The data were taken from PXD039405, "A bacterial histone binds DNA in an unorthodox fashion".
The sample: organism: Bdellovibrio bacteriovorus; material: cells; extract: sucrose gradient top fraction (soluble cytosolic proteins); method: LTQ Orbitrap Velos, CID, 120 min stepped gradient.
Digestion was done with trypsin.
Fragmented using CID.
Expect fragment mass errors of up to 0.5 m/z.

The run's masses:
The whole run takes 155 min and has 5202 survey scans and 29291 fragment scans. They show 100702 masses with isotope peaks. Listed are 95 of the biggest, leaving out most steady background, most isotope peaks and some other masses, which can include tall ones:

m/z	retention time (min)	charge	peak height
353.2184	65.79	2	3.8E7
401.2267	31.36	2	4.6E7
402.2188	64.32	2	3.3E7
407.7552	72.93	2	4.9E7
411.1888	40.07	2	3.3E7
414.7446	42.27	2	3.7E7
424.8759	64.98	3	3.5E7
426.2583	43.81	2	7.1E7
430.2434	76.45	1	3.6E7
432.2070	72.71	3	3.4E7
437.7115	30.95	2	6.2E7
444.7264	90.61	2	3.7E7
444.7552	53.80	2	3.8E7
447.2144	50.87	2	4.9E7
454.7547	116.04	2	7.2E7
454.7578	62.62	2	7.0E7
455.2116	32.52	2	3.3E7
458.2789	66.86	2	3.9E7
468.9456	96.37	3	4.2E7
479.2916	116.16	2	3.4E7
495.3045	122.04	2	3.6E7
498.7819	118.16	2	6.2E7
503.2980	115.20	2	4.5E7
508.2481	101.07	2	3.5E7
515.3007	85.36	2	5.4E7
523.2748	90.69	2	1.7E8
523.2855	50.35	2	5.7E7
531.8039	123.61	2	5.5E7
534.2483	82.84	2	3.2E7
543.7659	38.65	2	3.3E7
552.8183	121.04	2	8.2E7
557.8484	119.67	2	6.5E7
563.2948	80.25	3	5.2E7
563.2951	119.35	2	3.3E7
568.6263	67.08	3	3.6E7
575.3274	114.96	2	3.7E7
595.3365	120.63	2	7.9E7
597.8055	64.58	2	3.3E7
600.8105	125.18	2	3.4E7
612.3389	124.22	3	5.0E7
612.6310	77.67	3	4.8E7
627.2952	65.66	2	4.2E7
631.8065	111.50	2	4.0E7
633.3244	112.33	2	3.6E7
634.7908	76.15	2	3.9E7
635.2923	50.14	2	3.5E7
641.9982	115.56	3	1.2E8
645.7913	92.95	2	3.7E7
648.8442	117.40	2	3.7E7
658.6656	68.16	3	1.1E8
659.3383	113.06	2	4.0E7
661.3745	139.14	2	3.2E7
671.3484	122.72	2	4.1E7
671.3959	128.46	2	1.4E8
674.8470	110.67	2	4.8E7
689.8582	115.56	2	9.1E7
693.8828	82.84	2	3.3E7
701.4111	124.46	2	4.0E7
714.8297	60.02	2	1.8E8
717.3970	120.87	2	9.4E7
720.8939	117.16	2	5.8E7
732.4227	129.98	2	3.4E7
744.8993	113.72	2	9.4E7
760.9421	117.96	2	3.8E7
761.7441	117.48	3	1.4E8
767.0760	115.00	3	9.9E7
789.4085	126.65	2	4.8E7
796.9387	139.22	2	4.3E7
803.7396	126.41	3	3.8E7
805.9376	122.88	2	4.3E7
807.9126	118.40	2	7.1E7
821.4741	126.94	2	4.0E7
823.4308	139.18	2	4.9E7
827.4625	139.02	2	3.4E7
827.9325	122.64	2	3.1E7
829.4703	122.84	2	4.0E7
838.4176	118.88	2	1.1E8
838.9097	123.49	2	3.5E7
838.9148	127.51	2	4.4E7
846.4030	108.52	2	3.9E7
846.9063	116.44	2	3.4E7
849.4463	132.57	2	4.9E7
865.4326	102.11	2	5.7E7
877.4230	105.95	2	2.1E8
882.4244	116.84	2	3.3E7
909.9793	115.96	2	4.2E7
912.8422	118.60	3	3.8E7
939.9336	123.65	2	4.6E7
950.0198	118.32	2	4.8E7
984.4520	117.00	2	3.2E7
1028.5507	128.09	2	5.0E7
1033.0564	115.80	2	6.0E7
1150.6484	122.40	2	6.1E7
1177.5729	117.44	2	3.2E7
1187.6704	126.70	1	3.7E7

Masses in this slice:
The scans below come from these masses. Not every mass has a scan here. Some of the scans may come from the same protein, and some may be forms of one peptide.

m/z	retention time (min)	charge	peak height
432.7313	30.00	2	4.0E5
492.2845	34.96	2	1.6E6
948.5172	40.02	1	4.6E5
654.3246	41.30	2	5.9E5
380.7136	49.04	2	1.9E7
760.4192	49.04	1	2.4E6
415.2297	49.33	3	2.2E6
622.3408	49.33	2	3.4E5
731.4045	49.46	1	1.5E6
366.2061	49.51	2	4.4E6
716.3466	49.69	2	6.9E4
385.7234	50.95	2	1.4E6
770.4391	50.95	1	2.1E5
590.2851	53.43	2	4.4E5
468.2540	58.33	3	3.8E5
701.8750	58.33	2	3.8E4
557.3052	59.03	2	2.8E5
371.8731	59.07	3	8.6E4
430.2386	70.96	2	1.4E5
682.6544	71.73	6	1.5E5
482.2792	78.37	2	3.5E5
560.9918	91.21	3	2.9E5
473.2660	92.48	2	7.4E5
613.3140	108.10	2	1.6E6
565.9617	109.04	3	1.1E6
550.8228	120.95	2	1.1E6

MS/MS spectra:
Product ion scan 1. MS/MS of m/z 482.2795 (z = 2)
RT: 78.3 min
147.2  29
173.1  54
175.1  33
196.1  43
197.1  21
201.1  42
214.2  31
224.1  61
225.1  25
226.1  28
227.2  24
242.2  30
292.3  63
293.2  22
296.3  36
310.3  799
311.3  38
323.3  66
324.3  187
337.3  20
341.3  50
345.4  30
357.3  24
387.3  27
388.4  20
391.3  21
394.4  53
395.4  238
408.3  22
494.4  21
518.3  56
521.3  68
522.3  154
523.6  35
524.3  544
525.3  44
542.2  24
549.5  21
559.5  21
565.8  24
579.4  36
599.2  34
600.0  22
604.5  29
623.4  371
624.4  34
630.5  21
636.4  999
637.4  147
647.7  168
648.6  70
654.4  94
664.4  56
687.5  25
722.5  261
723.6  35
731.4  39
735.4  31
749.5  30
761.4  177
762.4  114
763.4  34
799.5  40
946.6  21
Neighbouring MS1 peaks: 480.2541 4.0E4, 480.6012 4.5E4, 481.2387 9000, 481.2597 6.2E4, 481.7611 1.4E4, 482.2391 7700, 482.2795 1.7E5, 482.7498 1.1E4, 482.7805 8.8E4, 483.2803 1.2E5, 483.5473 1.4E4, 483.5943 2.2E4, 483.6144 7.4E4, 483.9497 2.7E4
Assignments: [(147.2, "y(1) +K"), (310.3, "y(2) +Y"), (524.3, "y(4) +VD"), (623.4, "y(5) +V"), (722.5, "y(6) +V"), (242.2, "b(2) +QL"), (341.3, "b(3) +V"), (654.4, "b(6) +VVD"), (292.3, "y(2)-H2O"), (408.3, "y(3)-NH3"), (224.1, "b(2)-H2O"), (323.3, "b(3)-H2O"), (324.3, "b(3)-NH3"), (521.3, "b(5)-H2O"), (522.3, "b(5)-NH3"), (636.4, "b(6)-H2O"), (799.5, "b(7)-H2O"), (214.2, "a(2)"), (525.3, "y(4) iso1"), (624.4, "y(5) iso1"), (723.6, "y(6) iso1")]
Best candidate: QLVVVDYK - almost certain
Protein: Putative exonuclease (Bd3140, Q6MIL5)

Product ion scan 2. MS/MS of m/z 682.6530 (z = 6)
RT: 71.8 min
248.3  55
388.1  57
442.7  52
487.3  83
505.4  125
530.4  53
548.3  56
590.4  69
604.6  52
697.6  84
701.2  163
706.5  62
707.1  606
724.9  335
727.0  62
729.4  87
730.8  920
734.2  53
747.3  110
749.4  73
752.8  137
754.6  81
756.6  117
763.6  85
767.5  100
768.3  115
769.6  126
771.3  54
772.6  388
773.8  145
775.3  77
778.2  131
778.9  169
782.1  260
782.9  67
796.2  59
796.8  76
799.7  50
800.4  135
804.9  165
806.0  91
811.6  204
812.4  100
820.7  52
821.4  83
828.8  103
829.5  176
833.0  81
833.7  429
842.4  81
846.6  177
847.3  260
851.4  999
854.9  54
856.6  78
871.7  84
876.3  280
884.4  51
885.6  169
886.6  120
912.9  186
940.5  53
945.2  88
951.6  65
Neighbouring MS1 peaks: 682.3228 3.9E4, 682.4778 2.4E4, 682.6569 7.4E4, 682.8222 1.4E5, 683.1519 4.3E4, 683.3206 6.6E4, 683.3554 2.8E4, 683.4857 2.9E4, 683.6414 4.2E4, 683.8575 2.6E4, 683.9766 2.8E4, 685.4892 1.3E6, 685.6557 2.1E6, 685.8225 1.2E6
Assignments: no ion series assigned
Best candidate: unidentified

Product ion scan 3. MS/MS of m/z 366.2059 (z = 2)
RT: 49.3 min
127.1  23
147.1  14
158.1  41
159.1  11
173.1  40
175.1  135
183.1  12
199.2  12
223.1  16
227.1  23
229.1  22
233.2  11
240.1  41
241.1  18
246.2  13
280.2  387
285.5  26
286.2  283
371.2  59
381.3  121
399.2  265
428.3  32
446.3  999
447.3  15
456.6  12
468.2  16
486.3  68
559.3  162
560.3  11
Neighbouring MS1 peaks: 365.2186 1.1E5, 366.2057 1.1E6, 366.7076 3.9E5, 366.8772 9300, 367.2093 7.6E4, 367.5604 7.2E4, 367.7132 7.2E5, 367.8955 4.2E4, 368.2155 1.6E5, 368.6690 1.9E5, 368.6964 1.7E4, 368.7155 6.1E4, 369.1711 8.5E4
Assignments: [(175.1, "y(1) +R"), (246.2, "y(2) +A"), (446.3, "y(4) +LS"), (559.3, "y(5) +I"), (280.2, "y(5)++"), (173.1, "b(2) +GD"), (286.2, "b(3) +I"), (399.2, "b(4) +L"), (486.3, "b(5) +S"), (158.1, "y(1)-NH3"), (229.1, "y(2)-NH3"), (428.3, "y(4)-H2O"), (381.3, "b(4)-H2O"), (371.2, "a(4)"), (447.3, "y(4) iso1"), (560.3, "y(5) iso1")]
Best candidate: GDILSAR - almost certain
Protein: Small ribosomal subunit protein uS3 (rpsC, Q6MJ20)

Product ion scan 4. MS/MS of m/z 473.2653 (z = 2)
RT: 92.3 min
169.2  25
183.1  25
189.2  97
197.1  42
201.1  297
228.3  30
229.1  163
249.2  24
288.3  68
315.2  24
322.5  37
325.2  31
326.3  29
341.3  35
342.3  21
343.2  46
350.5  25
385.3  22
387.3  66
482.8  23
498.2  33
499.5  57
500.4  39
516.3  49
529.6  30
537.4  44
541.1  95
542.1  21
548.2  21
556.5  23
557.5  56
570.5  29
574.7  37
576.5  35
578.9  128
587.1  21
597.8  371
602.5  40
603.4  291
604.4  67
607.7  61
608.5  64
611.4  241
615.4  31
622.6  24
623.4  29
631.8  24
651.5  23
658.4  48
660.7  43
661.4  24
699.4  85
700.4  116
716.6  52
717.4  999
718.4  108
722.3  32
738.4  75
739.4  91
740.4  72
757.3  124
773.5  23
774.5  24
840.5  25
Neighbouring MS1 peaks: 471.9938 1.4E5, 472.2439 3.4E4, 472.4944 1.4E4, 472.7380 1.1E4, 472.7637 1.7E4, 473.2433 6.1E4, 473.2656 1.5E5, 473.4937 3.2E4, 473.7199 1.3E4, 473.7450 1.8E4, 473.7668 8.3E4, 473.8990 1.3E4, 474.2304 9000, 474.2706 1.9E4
Assignments: no ion series assigned
Best candidate: not identified

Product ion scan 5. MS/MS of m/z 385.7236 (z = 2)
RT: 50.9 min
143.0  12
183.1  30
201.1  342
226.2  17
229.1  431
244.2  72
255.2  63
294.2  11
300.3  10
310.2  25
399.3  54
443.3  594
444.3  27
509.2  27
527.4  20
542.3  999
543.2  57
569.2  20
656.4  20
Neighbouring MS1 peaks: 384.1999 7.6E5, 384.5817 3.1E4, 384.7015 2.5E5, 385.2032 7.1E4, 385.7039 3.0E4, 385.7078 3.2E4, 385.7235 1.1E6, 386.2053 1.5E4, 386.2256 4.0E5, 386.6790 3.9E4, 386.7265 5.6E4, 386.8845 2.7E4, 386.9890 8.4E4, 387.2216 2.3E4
Assignments: [(244.2, "y(2) +PK"), (443.3, "y(5) +AGA"), (542.3, "y(6) +V"), (229.1, "b(2) +DL"), (399.3, "b(4) +VA"), (527.4, "b(6) +GA"), (226.2, "y(2)-H2O"), (310.2, "b(3)-H2O"), (509.2, "b(6)-H2O"), (201.1, "a(2)"), (300.3, "a(3)"), (444.3, "y(5) iso1"), (543.2, "y(6) iso1")]
Best candidate: DLVAGAPK - almost certain
Protein: Cell shape-determining protein MreB (mreB, Q6MR84)

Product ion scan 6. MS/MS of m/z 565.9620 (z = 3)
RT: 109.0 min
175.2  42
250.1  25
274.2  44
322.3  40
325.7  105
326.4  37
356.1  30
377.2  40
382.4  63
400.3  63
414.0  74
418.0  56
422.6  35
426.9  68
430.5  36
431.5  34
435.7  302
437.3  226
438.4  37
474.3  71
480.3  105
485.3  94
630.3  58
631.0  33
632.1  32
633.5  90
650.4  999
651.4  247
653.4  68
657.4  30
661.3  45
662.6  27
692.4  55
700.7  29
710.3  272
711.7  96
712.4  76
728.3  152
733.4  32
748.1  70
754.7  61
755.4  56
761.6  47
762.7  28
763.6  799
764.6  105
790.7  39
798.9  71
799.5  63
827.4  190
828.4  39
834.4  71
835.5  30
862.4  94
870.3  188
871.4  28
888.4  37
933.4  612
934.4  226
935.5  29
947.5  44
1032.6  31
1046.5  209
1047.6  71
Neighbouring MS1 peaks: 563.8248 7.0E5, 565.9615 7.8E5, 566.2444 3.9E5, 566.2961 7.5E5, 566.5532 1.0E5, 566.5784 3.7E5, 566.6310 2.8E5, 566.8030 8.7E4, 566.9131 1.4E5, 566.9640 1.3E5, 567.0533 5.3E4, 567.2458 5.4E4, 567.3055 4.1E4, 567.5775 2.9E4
Assignments: [(175.2, "y(1) +R"), (274.2, "y(2) +V"), (437.3, "y(3) +Y"), (650.4, "y(5) +VN"), (325.7, "y(5)++"), (834.4, "y(7) +AI"), (418.0, "y(7)++"), (798.9, "y(14)++"), (733.4, "b(7)"), (862.4, "b(8) +E"), (933.4, "b(9) +A"), (1046.5, "b(10) +I"), (630.3, "b(12)++ +VN"), (711.7, "b(13)++ +Y"), (763.6, "y(13)++ or y(6)"), (438.4, "y(3) iso1"), (651.4, "y(5) iso1"), (835.5, "y(7) iso1"), (934.4, "b(9) iso1"), (1047.6, "b(10) iso1")]
Best candidate: VAGDKFDEAIVNYVR - almost certain
Protein: Cell shape-determining protein MreB (mreB, Q6MR84)

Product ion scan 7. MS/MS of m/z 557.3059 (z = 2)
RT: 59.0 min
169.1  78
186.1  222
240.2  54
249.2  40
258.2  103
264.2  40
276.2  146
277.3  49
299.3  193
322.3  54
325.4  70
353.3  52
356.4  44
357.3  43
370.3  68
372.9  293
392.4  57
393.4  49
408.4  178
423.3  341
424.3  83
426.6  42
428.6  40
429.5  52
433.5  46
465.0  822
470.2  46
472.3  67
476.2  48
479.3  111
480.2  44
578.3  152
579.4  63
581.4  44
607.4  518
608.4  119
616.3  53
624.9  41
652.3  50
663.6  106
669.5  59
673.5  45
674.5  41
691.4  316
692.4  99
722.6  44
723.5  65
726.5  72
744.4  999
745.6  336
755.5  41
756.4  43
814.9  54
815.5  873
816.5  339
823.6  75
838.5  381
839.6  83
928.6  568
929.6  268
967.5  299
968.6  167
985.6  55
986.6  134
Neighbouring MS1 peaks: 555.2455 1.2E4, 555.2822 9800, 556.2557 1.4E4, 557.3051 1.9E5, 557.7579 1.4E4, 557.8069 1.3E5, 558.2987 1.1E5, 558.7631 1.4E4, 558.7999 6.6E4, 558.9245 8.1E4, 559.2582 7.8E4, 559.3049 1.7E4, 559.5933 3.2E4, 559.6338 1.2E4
Assignments: [(276.2, "y(2) +EK"), (423.3, "y(3) +F"), (607.4, "y(5) +AI"), (744.4, "y(6) +H"), (372.9, "y(6)++"), (815.5, "y(7) +A"), (408.4, "y(7)++"), (928.6, "y(8) +L"), (465.0, "y(8)++"), (186.1, "b(2) +GQ"), (299.3, "b(3) +L"), (370.3, "b(4) +A"), (578.3, "b(6) +HA"), (691.4, "b(7) +I"), (838.5, "b(8) +F"), (967.5, "b(9) +E"), (258.2, "y(2)-H2O"), (726.5, "y(6)-H2O"), (169.1, "b(2)-NH3"), (353.3, "b(4)-NH3"), (673.5, "b(7)-H2O"), (479.3, "a(5)"), (424.3, "y(3) iso1"), (579.4, "b(6) iso1"), (608.4, "y(5) iso1"), (692.4, "b(7) iso1"), (745.6, "y(6) iso1"), (816.5, "y(7) iso1"), (839.6, "b(8) iso1"), (929.6, "y(8) iso1"), (968.6, "b(9) iso1")]
Best candidate: GQLAHAIFEK - more likely than not; or GQLAHALFEK - less likely
I/L variants: identical fragment masses.
Protein: Putative exonuclease (Bd3140, Q6MIL5)

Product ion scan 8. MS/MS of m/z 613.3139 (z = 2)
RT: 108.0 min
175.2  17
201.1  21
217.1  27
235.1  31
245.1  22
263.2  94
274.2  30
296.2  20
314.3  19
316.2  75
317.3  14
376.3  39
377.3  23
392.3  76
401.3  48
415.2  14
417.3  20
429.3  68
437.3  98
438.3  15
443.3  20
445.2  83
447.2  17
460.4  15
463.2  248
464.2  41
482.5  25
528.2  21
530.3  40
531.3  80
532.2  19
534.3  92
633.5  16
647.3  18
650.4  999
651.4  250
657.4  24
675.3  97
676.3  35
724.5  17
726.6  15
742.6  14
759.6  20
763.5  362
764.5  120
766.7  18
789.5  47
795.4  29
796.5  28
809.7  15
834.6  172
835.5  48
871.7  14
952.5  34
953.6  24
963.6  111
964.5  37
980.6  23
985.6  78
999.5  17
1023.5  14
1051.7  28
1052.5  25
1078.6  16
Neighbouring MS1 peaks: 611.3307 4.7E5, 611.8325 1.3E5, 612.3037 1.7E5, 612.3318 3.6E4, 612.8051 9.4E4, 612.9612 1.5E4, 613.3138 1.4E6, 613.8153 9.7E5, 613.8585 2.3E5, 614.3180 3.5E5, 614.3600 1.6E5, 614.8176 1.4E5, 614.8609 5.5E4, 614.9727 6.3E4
Relative to scan 6, this peptide measures about 470.25 Da lighter. Recurring here: scan 6's y(2), y(3), y(5) and y(7). Shifted by that mass: that scan's b(7) to 263.2 (b(2) here), b(8) to 392.3 (b(3) here), b(9) to 463.2 (b(4) here).
Assignments: [(274.2, "y(2) +VR"), (437.3, "y(3) +Y"), (650.4, "y(5) +VN"), (763.5, "y(6) +I"), (834.6, "y(7) +A"), (963.6, "y(8) +E"), (482.5, "y(8)++"), (263.2, "b(2) +FD"), (392.3, "b(3) +E"), (463.2, "b(4) +A"), (675.3, "b(6) +IV"), (789.5, "b(7) +N"), (952.5, "b(8) +Y"), (1051.7, "b(9) +V"), (534.3, "y(4)-NH3"), (245.1, "b(2)-H2O"), (445.2, "b(4)-H2O"), (657.4, "b(6)-H2O"), (235.1, "a(2)"), (438.3, "y(3) iso1"), (464.2, "b(4) iso1"), (651.4, "y(5) iso1"), (676.3, "b(6) iso1"), (764.5, "y(6) iso1"), (835.5, "y(7) iso1"), (953.6, "b(8) iso1"), (964.5, "y(8) iso1")]
Best candidate: FDEAIVNYVR - almost certain
Protein: Cell shape-determining protein MreB (mreB, Q6MR84)

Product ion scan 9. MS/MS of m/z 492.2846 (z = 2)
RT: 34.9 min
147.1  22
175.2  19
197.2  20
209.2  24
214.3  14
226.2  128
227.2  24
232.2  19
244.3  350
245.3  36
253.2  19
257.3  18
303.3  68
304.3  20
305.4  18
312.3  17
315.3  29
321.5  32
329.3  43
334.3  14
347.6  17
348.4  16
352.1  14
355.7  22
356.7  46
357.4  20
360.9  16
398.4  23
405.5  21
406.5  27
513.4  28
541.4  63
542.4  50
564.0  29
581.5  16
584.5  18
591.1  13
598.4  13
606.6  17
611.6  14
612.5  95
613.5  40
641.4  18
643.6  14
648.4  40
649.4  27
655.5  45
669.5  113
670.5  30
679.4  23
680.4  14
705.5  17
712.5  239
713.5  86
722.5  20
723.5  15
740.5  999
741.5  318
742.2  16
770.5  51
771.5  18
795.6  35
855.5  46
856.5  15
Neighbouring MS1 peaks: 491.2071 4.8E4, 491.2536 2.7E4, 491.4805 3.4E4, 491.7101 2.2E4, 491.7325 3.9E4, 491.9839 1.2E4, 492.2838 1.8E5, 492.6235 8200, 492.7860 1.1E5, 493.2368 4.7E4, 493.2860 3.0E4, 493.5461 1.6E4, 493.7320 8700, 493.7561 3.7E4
Against scan 5, the neutral mass is about 213.12 Da heavier. Shared peaks include that scan's y(2). Shifted by that mass: scan 5's b(4) to 612.5 (b(6) here), b(6) to 740.5 (b(8) here).
Assignments: [(147.1, "y(1) +K"), (244.3, "y(2) +P"), (315.3, "y(3) +A"), (655.5, "y(7)"), (770.5, "y(8) +D"), (329.3, "b(3) +GRD"), (541.4, "b(5) +LV"), (612.5, "b(6) +A"), (669.5, "b(7) +G"), (740.5, "b(8) +A"), (226.2, "y(2)-H2O"), (513.4, "a(5)"), (712.5, "a(8)"), (613.5, "b(6) iso1"), (670.5, "b(7) iso1"), (741.5, "b(8) iso1"), (771.5, "y(8) iso1")]
Best candidate: GRDLVAGAPK - almost certain
Protein: Cell shape-determining protein MreB (mreB, Q6MR84)

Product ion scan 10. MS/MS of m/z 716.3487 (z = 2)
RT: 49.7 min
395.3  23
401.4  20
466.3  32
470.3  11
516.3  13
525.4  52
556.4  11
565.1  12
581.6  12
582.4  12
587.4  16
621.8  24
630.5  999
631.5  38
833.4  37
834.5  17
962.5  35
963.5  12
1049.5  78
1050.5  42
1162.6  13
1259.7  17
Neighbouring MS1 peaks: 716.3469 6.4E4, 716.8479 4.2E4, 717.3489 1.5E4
Assignments: [(395.3, "y(3) +YGR"), (466.3, "y(4) +A"), (833.4, "y(7) +ETH"), (962.5, "y(8) +E"), (1049.5, "y(9) +S"), (525.4, "y(9)++"), (630.5, "y(11)++ +PL"), (470.3, "b(5)"), (834.5, "y(7) iso1"), (963.5, "y(8) iso1"), (1050.5, "y(9) iso1")]
Best candidate: TAPLSEETHAYGR - almost certain
Protein: Phosphoenolpyruvate carboxylase (ppc, Q6MQ73)

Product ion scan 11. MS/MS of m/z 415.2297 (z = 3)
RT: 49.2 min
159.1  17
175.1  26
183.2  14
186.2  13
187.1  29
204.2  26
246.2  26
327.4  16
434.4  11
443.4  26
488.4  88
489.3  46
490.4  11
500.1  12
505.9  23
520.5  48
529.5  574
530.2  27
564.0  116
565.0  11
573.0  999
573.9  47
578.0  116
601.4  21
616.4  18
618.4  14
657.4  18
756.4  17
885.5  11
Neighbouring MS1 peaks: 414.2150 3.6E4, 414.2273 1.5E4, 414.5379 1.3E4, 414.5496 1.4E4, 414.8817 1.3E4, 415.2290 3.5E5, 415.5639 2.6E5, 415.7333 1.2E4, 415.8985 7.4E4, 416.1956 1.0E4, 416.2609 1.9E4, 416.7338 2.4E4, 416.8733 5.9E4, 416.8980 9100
Assignments: [(175.1, "y(1) +R"), (246.2, "y(2) +A"), (488.4, "y(4) +EI"), (616.4, "y(6) +GA"), (529.5, "y(10)++"), (573.0, "y(11)++ +S"), (187.1, "b(2) +VS"), (756.4, "b(8)"), (885.5, "b(9) +E"), (443.4, "b(9)++"), (520.5, "y(10)-H2O++"), (564.0, "y(11)-H2O++")]
Best candidate: VSGRLDGAEIAR - almost certain
Protein: Small ribosomal subunit protein uS3 (rpsC, Q6MJ20)

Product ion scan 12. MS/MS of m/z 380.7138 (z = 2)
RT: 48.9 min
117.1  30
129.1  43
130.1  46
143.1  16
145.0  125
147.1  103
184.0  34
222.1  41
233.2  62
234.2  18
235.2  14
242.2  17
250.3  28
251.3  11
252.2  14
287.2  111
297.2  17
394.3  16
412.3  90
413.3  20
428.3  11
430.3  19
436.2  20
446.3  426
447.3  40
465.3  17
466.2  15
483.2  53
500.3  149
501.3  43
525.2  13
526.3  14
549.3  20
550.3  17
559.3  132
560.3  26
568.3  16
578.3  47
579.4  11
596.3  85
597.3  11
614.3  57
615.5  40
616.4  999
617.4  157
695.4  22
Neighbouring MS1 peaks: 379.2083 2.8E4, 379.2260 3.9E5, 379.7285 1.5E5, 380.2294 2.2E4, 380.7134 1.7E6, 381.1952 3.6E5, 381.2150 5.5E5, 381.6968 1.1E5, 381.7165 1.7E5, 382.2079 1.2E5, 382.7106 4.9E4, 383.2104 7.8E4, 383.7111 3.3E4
Assignments: [(147.1, "y(1) +K"), (446.3, "y(4) +DAL"), (559.3, "y(5) +I"), (616.4, "y(6) +G"), (145.0, "b(2) +GS"), (614.3, "b(7)"), (129.1, "y(1)-H2O"), (130.1, "y(1)-NH3"), (184.0, "b(3)-H2O"), (412.3, "b(5)-H2O"), (483.2, "b(6)-H2O"), (596.3, "b(7)-H2O"), (117.1, "a(2)"), (287.2, "a(4)"), (413.3, "b(5)-H2O iso1"), (447.3, "y(4) iso1"), (560.3, "y(5) iso1"), (597.3, "b(7)-H2O iso1"), (617.4, "y(6) iso1")]
Best candidate: GSGIDALK - almost certain
Protein: Small ribosomal subunit protein uS3 (rpsC, Q6MJ20)

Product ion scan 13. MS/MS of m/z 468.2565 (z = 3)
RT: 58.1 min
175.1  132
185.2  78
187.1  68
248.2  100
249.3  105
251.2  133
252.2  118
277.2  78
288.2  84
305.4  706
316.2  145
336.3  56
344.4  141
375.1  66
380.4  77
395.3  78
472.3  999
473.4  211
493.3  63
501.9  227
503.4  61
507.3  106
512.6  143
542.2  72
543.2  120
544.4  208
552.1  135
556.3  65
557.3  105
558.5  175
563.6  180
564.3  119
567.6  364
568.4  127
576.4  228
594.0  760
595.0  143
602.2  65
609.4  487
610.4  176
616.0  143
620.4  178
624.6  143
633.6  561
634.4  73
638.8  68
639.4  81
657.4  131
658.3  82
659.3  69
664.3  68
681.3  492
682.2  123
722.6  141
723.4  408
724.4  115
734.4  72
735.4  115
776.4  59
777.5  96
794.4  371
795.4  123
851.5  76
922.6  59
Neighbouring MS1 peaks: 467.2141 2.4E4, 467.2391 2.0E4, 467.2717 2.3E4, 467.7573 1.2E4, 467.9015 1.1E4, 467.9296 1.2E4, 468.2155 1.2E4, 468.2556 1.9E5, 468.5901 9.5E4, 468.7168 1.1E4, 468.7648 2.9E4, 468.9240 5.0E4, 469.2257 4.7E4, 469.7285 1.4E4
Assignments: [(175.1, "y(1) +R"), (288.2, "y(2) +L"), (472.3, "y(4) +AL"), (609.4, "y(5) +H"), (305.4, "y(5)++"), (851.5, "y(7) +EL"), (922.6, "y(8) +A"), (512.6, "y(9)++ +T"), (576.4, "y(10)++ +Q"), (633.6, "y(11)++ +N"), (552.1, "b(5)"), (681.3, "b(6) +E"), (794.4, "b(7) +L"), (501.9, "b(9)++ +HA"), (558.5, "b(10)++ +L"), (503.4, "y(9)-H2O++"), (664.3, "b(6)-NH3"), (776.4, "b(7)-H2O"), (473.4, "y(4) iso1"), (610.4, "y(5) iso1"), (682.2, "b(6) iso1"), (795.4, "b(7) iso1")]
Best candidate: HNQTAELHALLR - almost certain
Protein: Phosphoenolpyruvate carboxylase (ppc, Q6MQ73)

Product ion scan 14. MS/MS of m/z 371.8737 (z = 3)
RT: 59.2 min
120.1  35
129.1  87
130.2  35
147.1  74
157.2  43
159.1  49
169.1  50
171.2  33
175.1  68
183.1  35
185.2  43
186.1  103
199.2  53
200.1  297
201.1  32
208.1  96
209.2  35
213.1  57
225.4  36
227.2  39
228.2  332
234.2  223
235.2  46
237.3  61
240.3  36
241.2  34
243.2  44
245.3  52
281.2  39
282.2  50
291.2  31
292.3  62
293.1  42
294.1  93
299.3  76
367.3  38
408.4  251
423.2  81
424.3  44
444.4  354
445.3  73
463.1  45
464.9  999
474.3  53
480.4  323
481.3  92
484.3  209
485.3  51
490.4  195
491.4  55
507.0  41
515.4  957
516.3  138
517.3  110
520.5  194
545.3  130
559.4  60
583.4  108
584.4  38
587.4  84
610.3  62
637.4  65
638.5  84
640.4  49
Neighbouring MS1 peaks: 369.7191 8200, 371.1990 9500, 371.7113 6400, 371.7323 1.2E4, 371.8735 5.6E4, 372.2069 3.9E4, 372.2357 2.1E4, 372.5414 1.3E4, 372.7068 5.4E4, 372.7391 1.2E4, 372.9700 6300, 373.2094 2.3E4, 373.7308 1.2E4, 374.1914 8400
Assignments: [(147.1, "y(1) +K"), (423.2, "y(3) +FE"), (408.4, "y(7)++"), (464.9, "y(8)++ +L"), (186.1, "b(2) +GQ"), (299.3, "b(3) +L"), (484.3, "b(9)++"), (129.1, "y(1)-H2O"), (120.1, "Imm-F")]
Best candidate: GQLAHAIFEK - more likely than not; or GQLAHALFEK - less likely
I/L variants: identical fragment masses.
Protein: Putative exonuclease (Bd3140, Q6MIL5)

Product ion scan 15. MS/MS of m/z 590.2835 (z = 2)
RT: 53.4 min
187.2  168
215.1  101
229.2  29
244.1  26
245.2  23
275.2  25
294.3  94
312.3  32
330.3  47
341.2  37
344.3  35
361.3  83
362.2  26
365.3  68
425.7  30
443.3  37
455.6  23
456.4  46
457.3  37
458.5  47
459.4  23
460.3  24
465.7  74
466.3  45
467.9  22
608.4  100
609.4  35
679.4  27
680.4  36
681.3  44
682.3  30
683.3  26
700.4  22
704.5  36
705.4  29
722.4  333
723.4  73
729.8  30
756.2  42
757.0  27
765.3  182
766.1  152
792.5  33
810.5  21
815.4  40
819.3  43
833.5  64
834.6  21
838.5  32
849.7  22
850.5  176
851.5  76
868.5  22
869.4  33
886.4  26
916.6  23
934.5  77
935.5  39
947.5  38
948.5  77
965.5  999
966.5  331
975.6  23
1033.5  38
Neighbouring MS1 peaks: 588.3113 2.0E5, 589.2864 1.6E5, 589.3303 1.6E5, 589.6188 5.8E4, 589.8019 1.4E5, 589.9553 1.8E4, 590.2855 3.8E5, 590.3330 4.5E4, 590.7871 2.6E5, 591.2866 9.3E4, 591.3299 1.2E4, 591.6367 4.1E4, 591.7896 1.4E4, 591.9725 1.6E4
Assignments: [(294.3, "y(2) +FK"), (365.3, "y(3) +A"), (608.4, "y(5) +QD"), (722.4, "y(6) +N"), (850.5, "y(7) +Q"), (965.5, "y(8) +D"), (215.1, "b(2) +TL"), (330.3, "b(3) +D"), (700.4, "b(6) +QNQ"), (815.4, "b(7) +D"), (886.4, "b(8) +A"), (1033.5, "b(9) +F"), (704.5, "y(6)-H2O"), (833.5, "y(7)-NH3"), (947.5, "y(8)-H2O"), (948.5, "y(8)-NH3"), (312.3, "b(3)-H2O"), (868.5, "b(8)-H2O"), (869.4, "b(8)-NH3"), (187.2, "a(2)"), (609.4, "y(5) iso1"), (723.4, "y(6) iso1"), (834.6, "y(7)-NH3 iso1"), (851.5, "y(7) iso1"), (966.5, "y(8) iso1")]
Best candidate: TLDQNQDAFK - almost certain
Protein: TonB C-terminal domain-containing protein (Bd3504, Q6MHN6)

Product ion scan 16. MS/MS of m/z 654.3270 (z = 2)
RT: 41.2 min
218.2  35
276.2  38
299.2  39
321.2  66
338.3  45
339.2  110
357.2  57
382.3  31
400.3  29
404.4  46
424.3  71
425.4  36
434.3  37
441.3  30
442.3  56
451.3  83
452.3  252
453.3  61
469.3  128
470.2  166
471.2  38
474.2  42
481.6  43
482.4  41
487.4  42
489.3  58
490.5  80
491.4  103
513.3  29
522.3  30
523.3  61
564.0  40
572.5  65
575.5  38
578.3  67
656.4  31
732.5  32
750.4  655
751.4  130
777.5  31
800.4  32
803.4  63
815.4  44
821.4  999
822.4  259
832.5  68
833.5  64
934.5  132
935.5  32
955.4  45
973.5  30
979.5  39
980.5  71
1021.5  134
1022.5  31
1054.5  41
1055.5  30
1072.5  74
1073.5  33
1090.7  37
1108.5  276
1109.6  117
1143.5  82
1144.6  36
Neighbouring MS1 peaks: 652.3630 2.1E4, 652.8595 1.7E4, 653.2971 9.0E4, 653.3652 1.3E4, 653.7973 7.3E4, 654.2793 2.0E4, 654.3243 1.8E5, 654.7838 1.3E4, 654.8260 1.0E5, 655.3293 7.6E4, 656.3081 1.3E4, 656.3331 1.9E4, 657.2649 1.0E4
Assignments: [(218.2, "y(2) +AK"), (404.4, "y(4) +SV"), (491.4, "y(5) +S"), (578.3, "y(6) +S"), (750.4, "y(8) +DG"), (821.4, "y(9) +A"), (934.5, "y(10) +L"), (1021.5, "y(11) +S"), (1108.5, "y(12) +S"), (487.4, "b(5)"), (299.2, "y(3)-H2O"), (474.2, "y(5)-NH3"), (803.4, "y(9)-H2O"), (357.2, "b(4)-NH3"), (469.3, "b(5)-H2O"), (470.2, "b(5)-NH3"), (656.4, "b(7)-NH3"), (800.4, "b(9)-NH3"), (973.5, "b(11)-H2O"), (1072.5, "b(12)-H2O"), (1143.5, "b(13)-H2O"), (471.2, "b(5)-NH3 iso1"), (751.4, "y(8) iso1"), (822.4, "y(9) iso1"), (935.5, "y(10) iso1"), (1022.5, "y(11) iso1"), (1109.6, "y(12) iso1")]
Best candidate: QASSLADGSSSVAK - almost certain
Protein: Chemotaxis protein (mcp, Q6MIA9)

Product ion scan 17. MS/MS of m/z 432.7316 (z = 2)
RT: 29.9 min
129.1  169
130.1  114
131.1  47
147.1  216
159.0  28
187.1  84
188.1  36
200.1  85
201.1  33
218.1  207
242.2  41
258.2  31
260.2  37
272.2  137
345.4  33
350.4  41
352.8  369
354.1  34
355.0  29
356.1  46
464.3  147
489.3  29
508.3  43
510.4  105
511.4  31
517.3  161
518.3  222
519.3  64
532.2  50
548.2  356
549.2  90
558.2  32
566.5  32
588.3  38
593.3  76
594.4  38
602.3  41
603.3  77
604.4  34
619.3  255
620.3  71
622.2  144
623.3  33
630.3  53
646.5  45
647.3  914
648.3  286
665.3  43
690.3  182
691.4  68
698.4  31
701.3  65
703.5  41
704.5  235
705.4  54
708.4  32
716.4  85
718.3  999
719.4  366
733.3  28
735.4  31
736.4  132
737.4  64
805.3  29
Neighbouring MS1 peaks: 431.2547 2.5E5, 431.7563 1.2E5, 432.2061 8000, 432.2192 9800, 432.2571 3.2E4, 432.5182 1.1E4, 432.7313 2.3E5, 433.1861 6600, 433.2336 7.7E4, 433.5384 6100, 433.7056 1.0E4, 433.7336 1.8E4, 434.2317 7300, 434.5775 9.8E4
Assignments: [(147.1, "y(1) +K"), (218.1, "y(2) +A"), (464.3, "y(4) +FV"), (593.3, "y(5) +E"), (708.4, "y(6) +D"), (272.2, "b(2) +RD"), (548.2, "b(4) +EF"), (647.3, "b(5) +V"), (718.3, "b(6) +A"), (200.1, "y(2)-H2O"), (630.3, "b(5)-NH3"), (701.3, "b(6)-NH3"), (619.3, "a(5)"), (129.1, "a(1) or y(1)-H2O"), (690.3, "y(6)-H2O or a(6)"), (549.2, "b(4) iso1"), (594.4, "y(5) iso1"), (648.3, "b(5) iso1"), (719.4, "b(6) iso1")]
Best candidate: RDEFVAK - almost certain
Protein: Putative exonuclease (Bd3140, Q6MIL5)

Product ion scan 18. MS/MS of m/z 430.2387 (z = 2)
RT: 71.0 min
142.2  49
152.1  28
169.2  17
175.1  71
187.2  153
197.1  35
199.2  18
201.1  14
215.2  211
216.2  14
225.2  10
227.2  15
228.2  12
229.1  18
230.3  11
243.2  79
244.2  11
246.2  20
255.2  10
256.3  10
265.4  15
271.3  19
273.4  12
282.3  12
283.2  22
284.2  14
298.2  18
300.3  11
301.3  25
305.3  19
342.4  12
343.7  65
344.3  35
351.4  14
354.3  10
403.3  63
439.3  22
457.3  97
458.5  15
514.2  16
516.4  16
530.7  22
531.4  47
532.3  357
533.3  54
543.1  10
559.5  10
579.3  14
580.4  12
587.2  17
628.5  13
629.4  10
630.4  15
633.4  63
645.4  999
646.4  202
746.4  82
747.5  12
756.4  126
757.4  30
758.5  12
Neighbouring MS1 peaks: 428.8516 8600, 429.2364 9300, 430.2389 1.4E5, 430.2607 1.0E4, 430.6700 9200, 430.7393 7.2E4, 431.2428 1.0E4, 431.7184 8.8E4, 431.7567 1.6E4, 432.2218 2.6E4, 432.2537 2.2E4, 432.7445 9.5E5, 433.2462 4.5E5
Assignments: [(175.1, "y(1) +R"), (403.3, "y(3) +PM"), (532.3, "y(4) +E"), (645.4, "y(5) +I"), (746.4, "y(6) +T"), (215.2, "b(2) +LT"), (457.3, "b(4) +IE"), (197.1, "b(2)-H2O"), (439.3, "b(4)-H2O"), (187.2, "a(2)"), (458.5, "b(4) iso1"), (533.3, "y(4) iso1"), (646.4, "y(5) iso1"), (747.5, "y(6) iso1")]
Best candidate: LTIEPMR - almost certain
Protein: Putative exonuclease (Bd3140, Q6MIL5)

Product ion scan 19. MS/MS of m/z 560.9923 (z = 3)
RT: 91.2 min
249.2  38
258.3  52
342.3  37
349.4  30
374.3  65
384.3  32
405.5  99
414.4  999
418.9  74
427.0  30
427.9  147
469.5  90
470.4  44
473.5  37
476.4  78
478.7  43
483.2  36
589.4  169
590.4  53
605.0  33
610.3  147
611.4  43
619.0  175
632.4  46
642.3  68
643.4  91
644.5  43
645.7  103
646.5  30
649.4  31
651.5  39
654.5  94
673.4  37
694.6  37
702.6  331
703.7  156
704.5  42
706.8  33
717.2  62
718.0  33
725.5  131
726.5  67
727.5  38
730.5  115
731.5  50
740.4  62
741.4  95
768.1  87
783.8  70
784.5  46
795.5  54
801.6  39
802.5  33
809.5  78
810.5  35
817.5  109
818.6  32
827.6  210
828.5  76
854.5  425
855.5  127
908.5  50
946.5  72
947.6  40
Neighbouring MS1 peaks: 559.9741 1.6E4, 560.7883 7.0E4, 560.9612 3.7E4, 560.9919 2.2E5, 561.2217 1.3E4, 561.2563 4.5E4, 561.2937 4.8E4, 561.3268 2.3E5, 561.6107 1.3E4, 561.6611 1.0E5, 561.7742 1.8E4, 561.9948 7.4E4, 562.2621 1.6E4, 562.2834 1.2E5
Assignments: [(374.3, "y(3) +VQK"), (643.4, "y(6) +VVA"), (730.5, "y(7) +S"), (827.6, "y(8) +P"), (414.4, "y(8)++"), (649.4, "y(12)++"), (384.3, "b(4)"), (725.5, "b(7) +ILD"), (854.5, "b(8) +E"), (427.9, "b(8)++"), (619.0, "b(12)++"), (654.5, "b(13)++ +A"), (768.1, "b(15)++ +VQ"), (644.5, "y(6) iso1"), (726.5, "b(7) iso1"), (731.5, "y(7) iso1"), (828.5, "y(8) iso1"), (855.5, "b(8) iso1")]
Best candidate: GRGIILDEPSVVAVQK - almost certain
Protein: Cell shape-determining protein MreB (mreB, Q6MR84)

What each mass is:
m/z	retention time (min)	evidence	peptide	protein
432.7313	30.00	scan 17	RDEFVAK	Putative exonuclease (Q6MIL5)
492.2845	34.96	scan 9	GRDLVAGAPK	mreB
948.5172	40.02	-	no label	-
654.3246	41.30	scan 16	QASSLADGSSSVAK	mcp
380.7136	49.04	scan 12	GSGIDALK	rpsC
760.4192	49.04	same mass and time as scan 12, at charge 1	GSGIDALK	rpsC
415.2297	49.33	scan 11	VSGRLDGAEIAR	rpsC
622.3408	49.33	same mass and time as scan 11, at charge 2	VSGRLDGAEIAR	rpsC
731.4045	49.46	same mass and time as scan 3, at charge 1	GDILSAR	rpsC
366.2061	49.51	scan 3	GDILSAR	rpsC
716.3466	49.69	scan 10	TAPLSEETHAYGR	ppc
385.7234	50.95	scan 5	DLVAGAPK	mreB
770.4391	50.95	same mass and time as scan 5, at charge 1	DLVAGAPK	mreB
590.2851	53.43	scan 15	TLDQNQDAFK	TonB C-terminal domain-containing protein (Q6MHN6)
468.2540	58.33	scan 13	HNQTAELHALLR	ppc
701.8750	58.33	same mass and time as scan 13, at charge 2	HNQTAELHALLR	ppc
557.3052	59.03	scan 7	GQLAHAIFEK (I or L uncertain)	Putative exonuclease (Q6MIL5)
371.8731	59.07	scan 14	GQLAHAIFEK (I or L uncertain)	Putative exonuclease (Q6MIL5)
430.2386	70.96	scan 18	LTIEPMR	Putative exonuclease (Q6MIL5)
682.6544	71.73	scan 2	no label	-
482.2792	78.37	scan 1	QLVVVDYK	Putative exonuclease (Q6MIL5)
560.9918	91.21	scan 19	GRGIILDEPSVVAVQK	mreB
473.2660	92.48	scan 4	no label	-
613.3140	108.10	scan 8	FDEAIVNYVR	mreB
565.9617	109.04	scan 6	VAGDKFDEAIVNYVR	mreB
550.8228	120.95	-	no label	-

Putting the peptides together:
- Scans 1, 7, 14, 17 and 18: 4 peptides of Putative exonuclease (Bd3140, Q6MIL5). These scans cover residues 394-400, 654-670 and 772-779 of its 907 residues.
- Scans 3, 11 and 12: 3 peptides of Small ribosomal subunit protein uS3 (rpsC, Q6MJ20). These scans cover residues 81-88, 153-164 and 205-211 of its 221 residues.
- Scans 5, 6, 8, 9 and 19: 5 peptides of Cell shape-determining protein MreB (mreB, Q6MR84). These scans cover residues 46-61, 207-221 and 256-265 of its 363 residues.
- Scans 10 and 13: 2 peptides of Phosphoenolpyruvate carboxylase (ppc, Q6MQ73). These scans cover residues 139-151 and 188-199 of its 821 residues.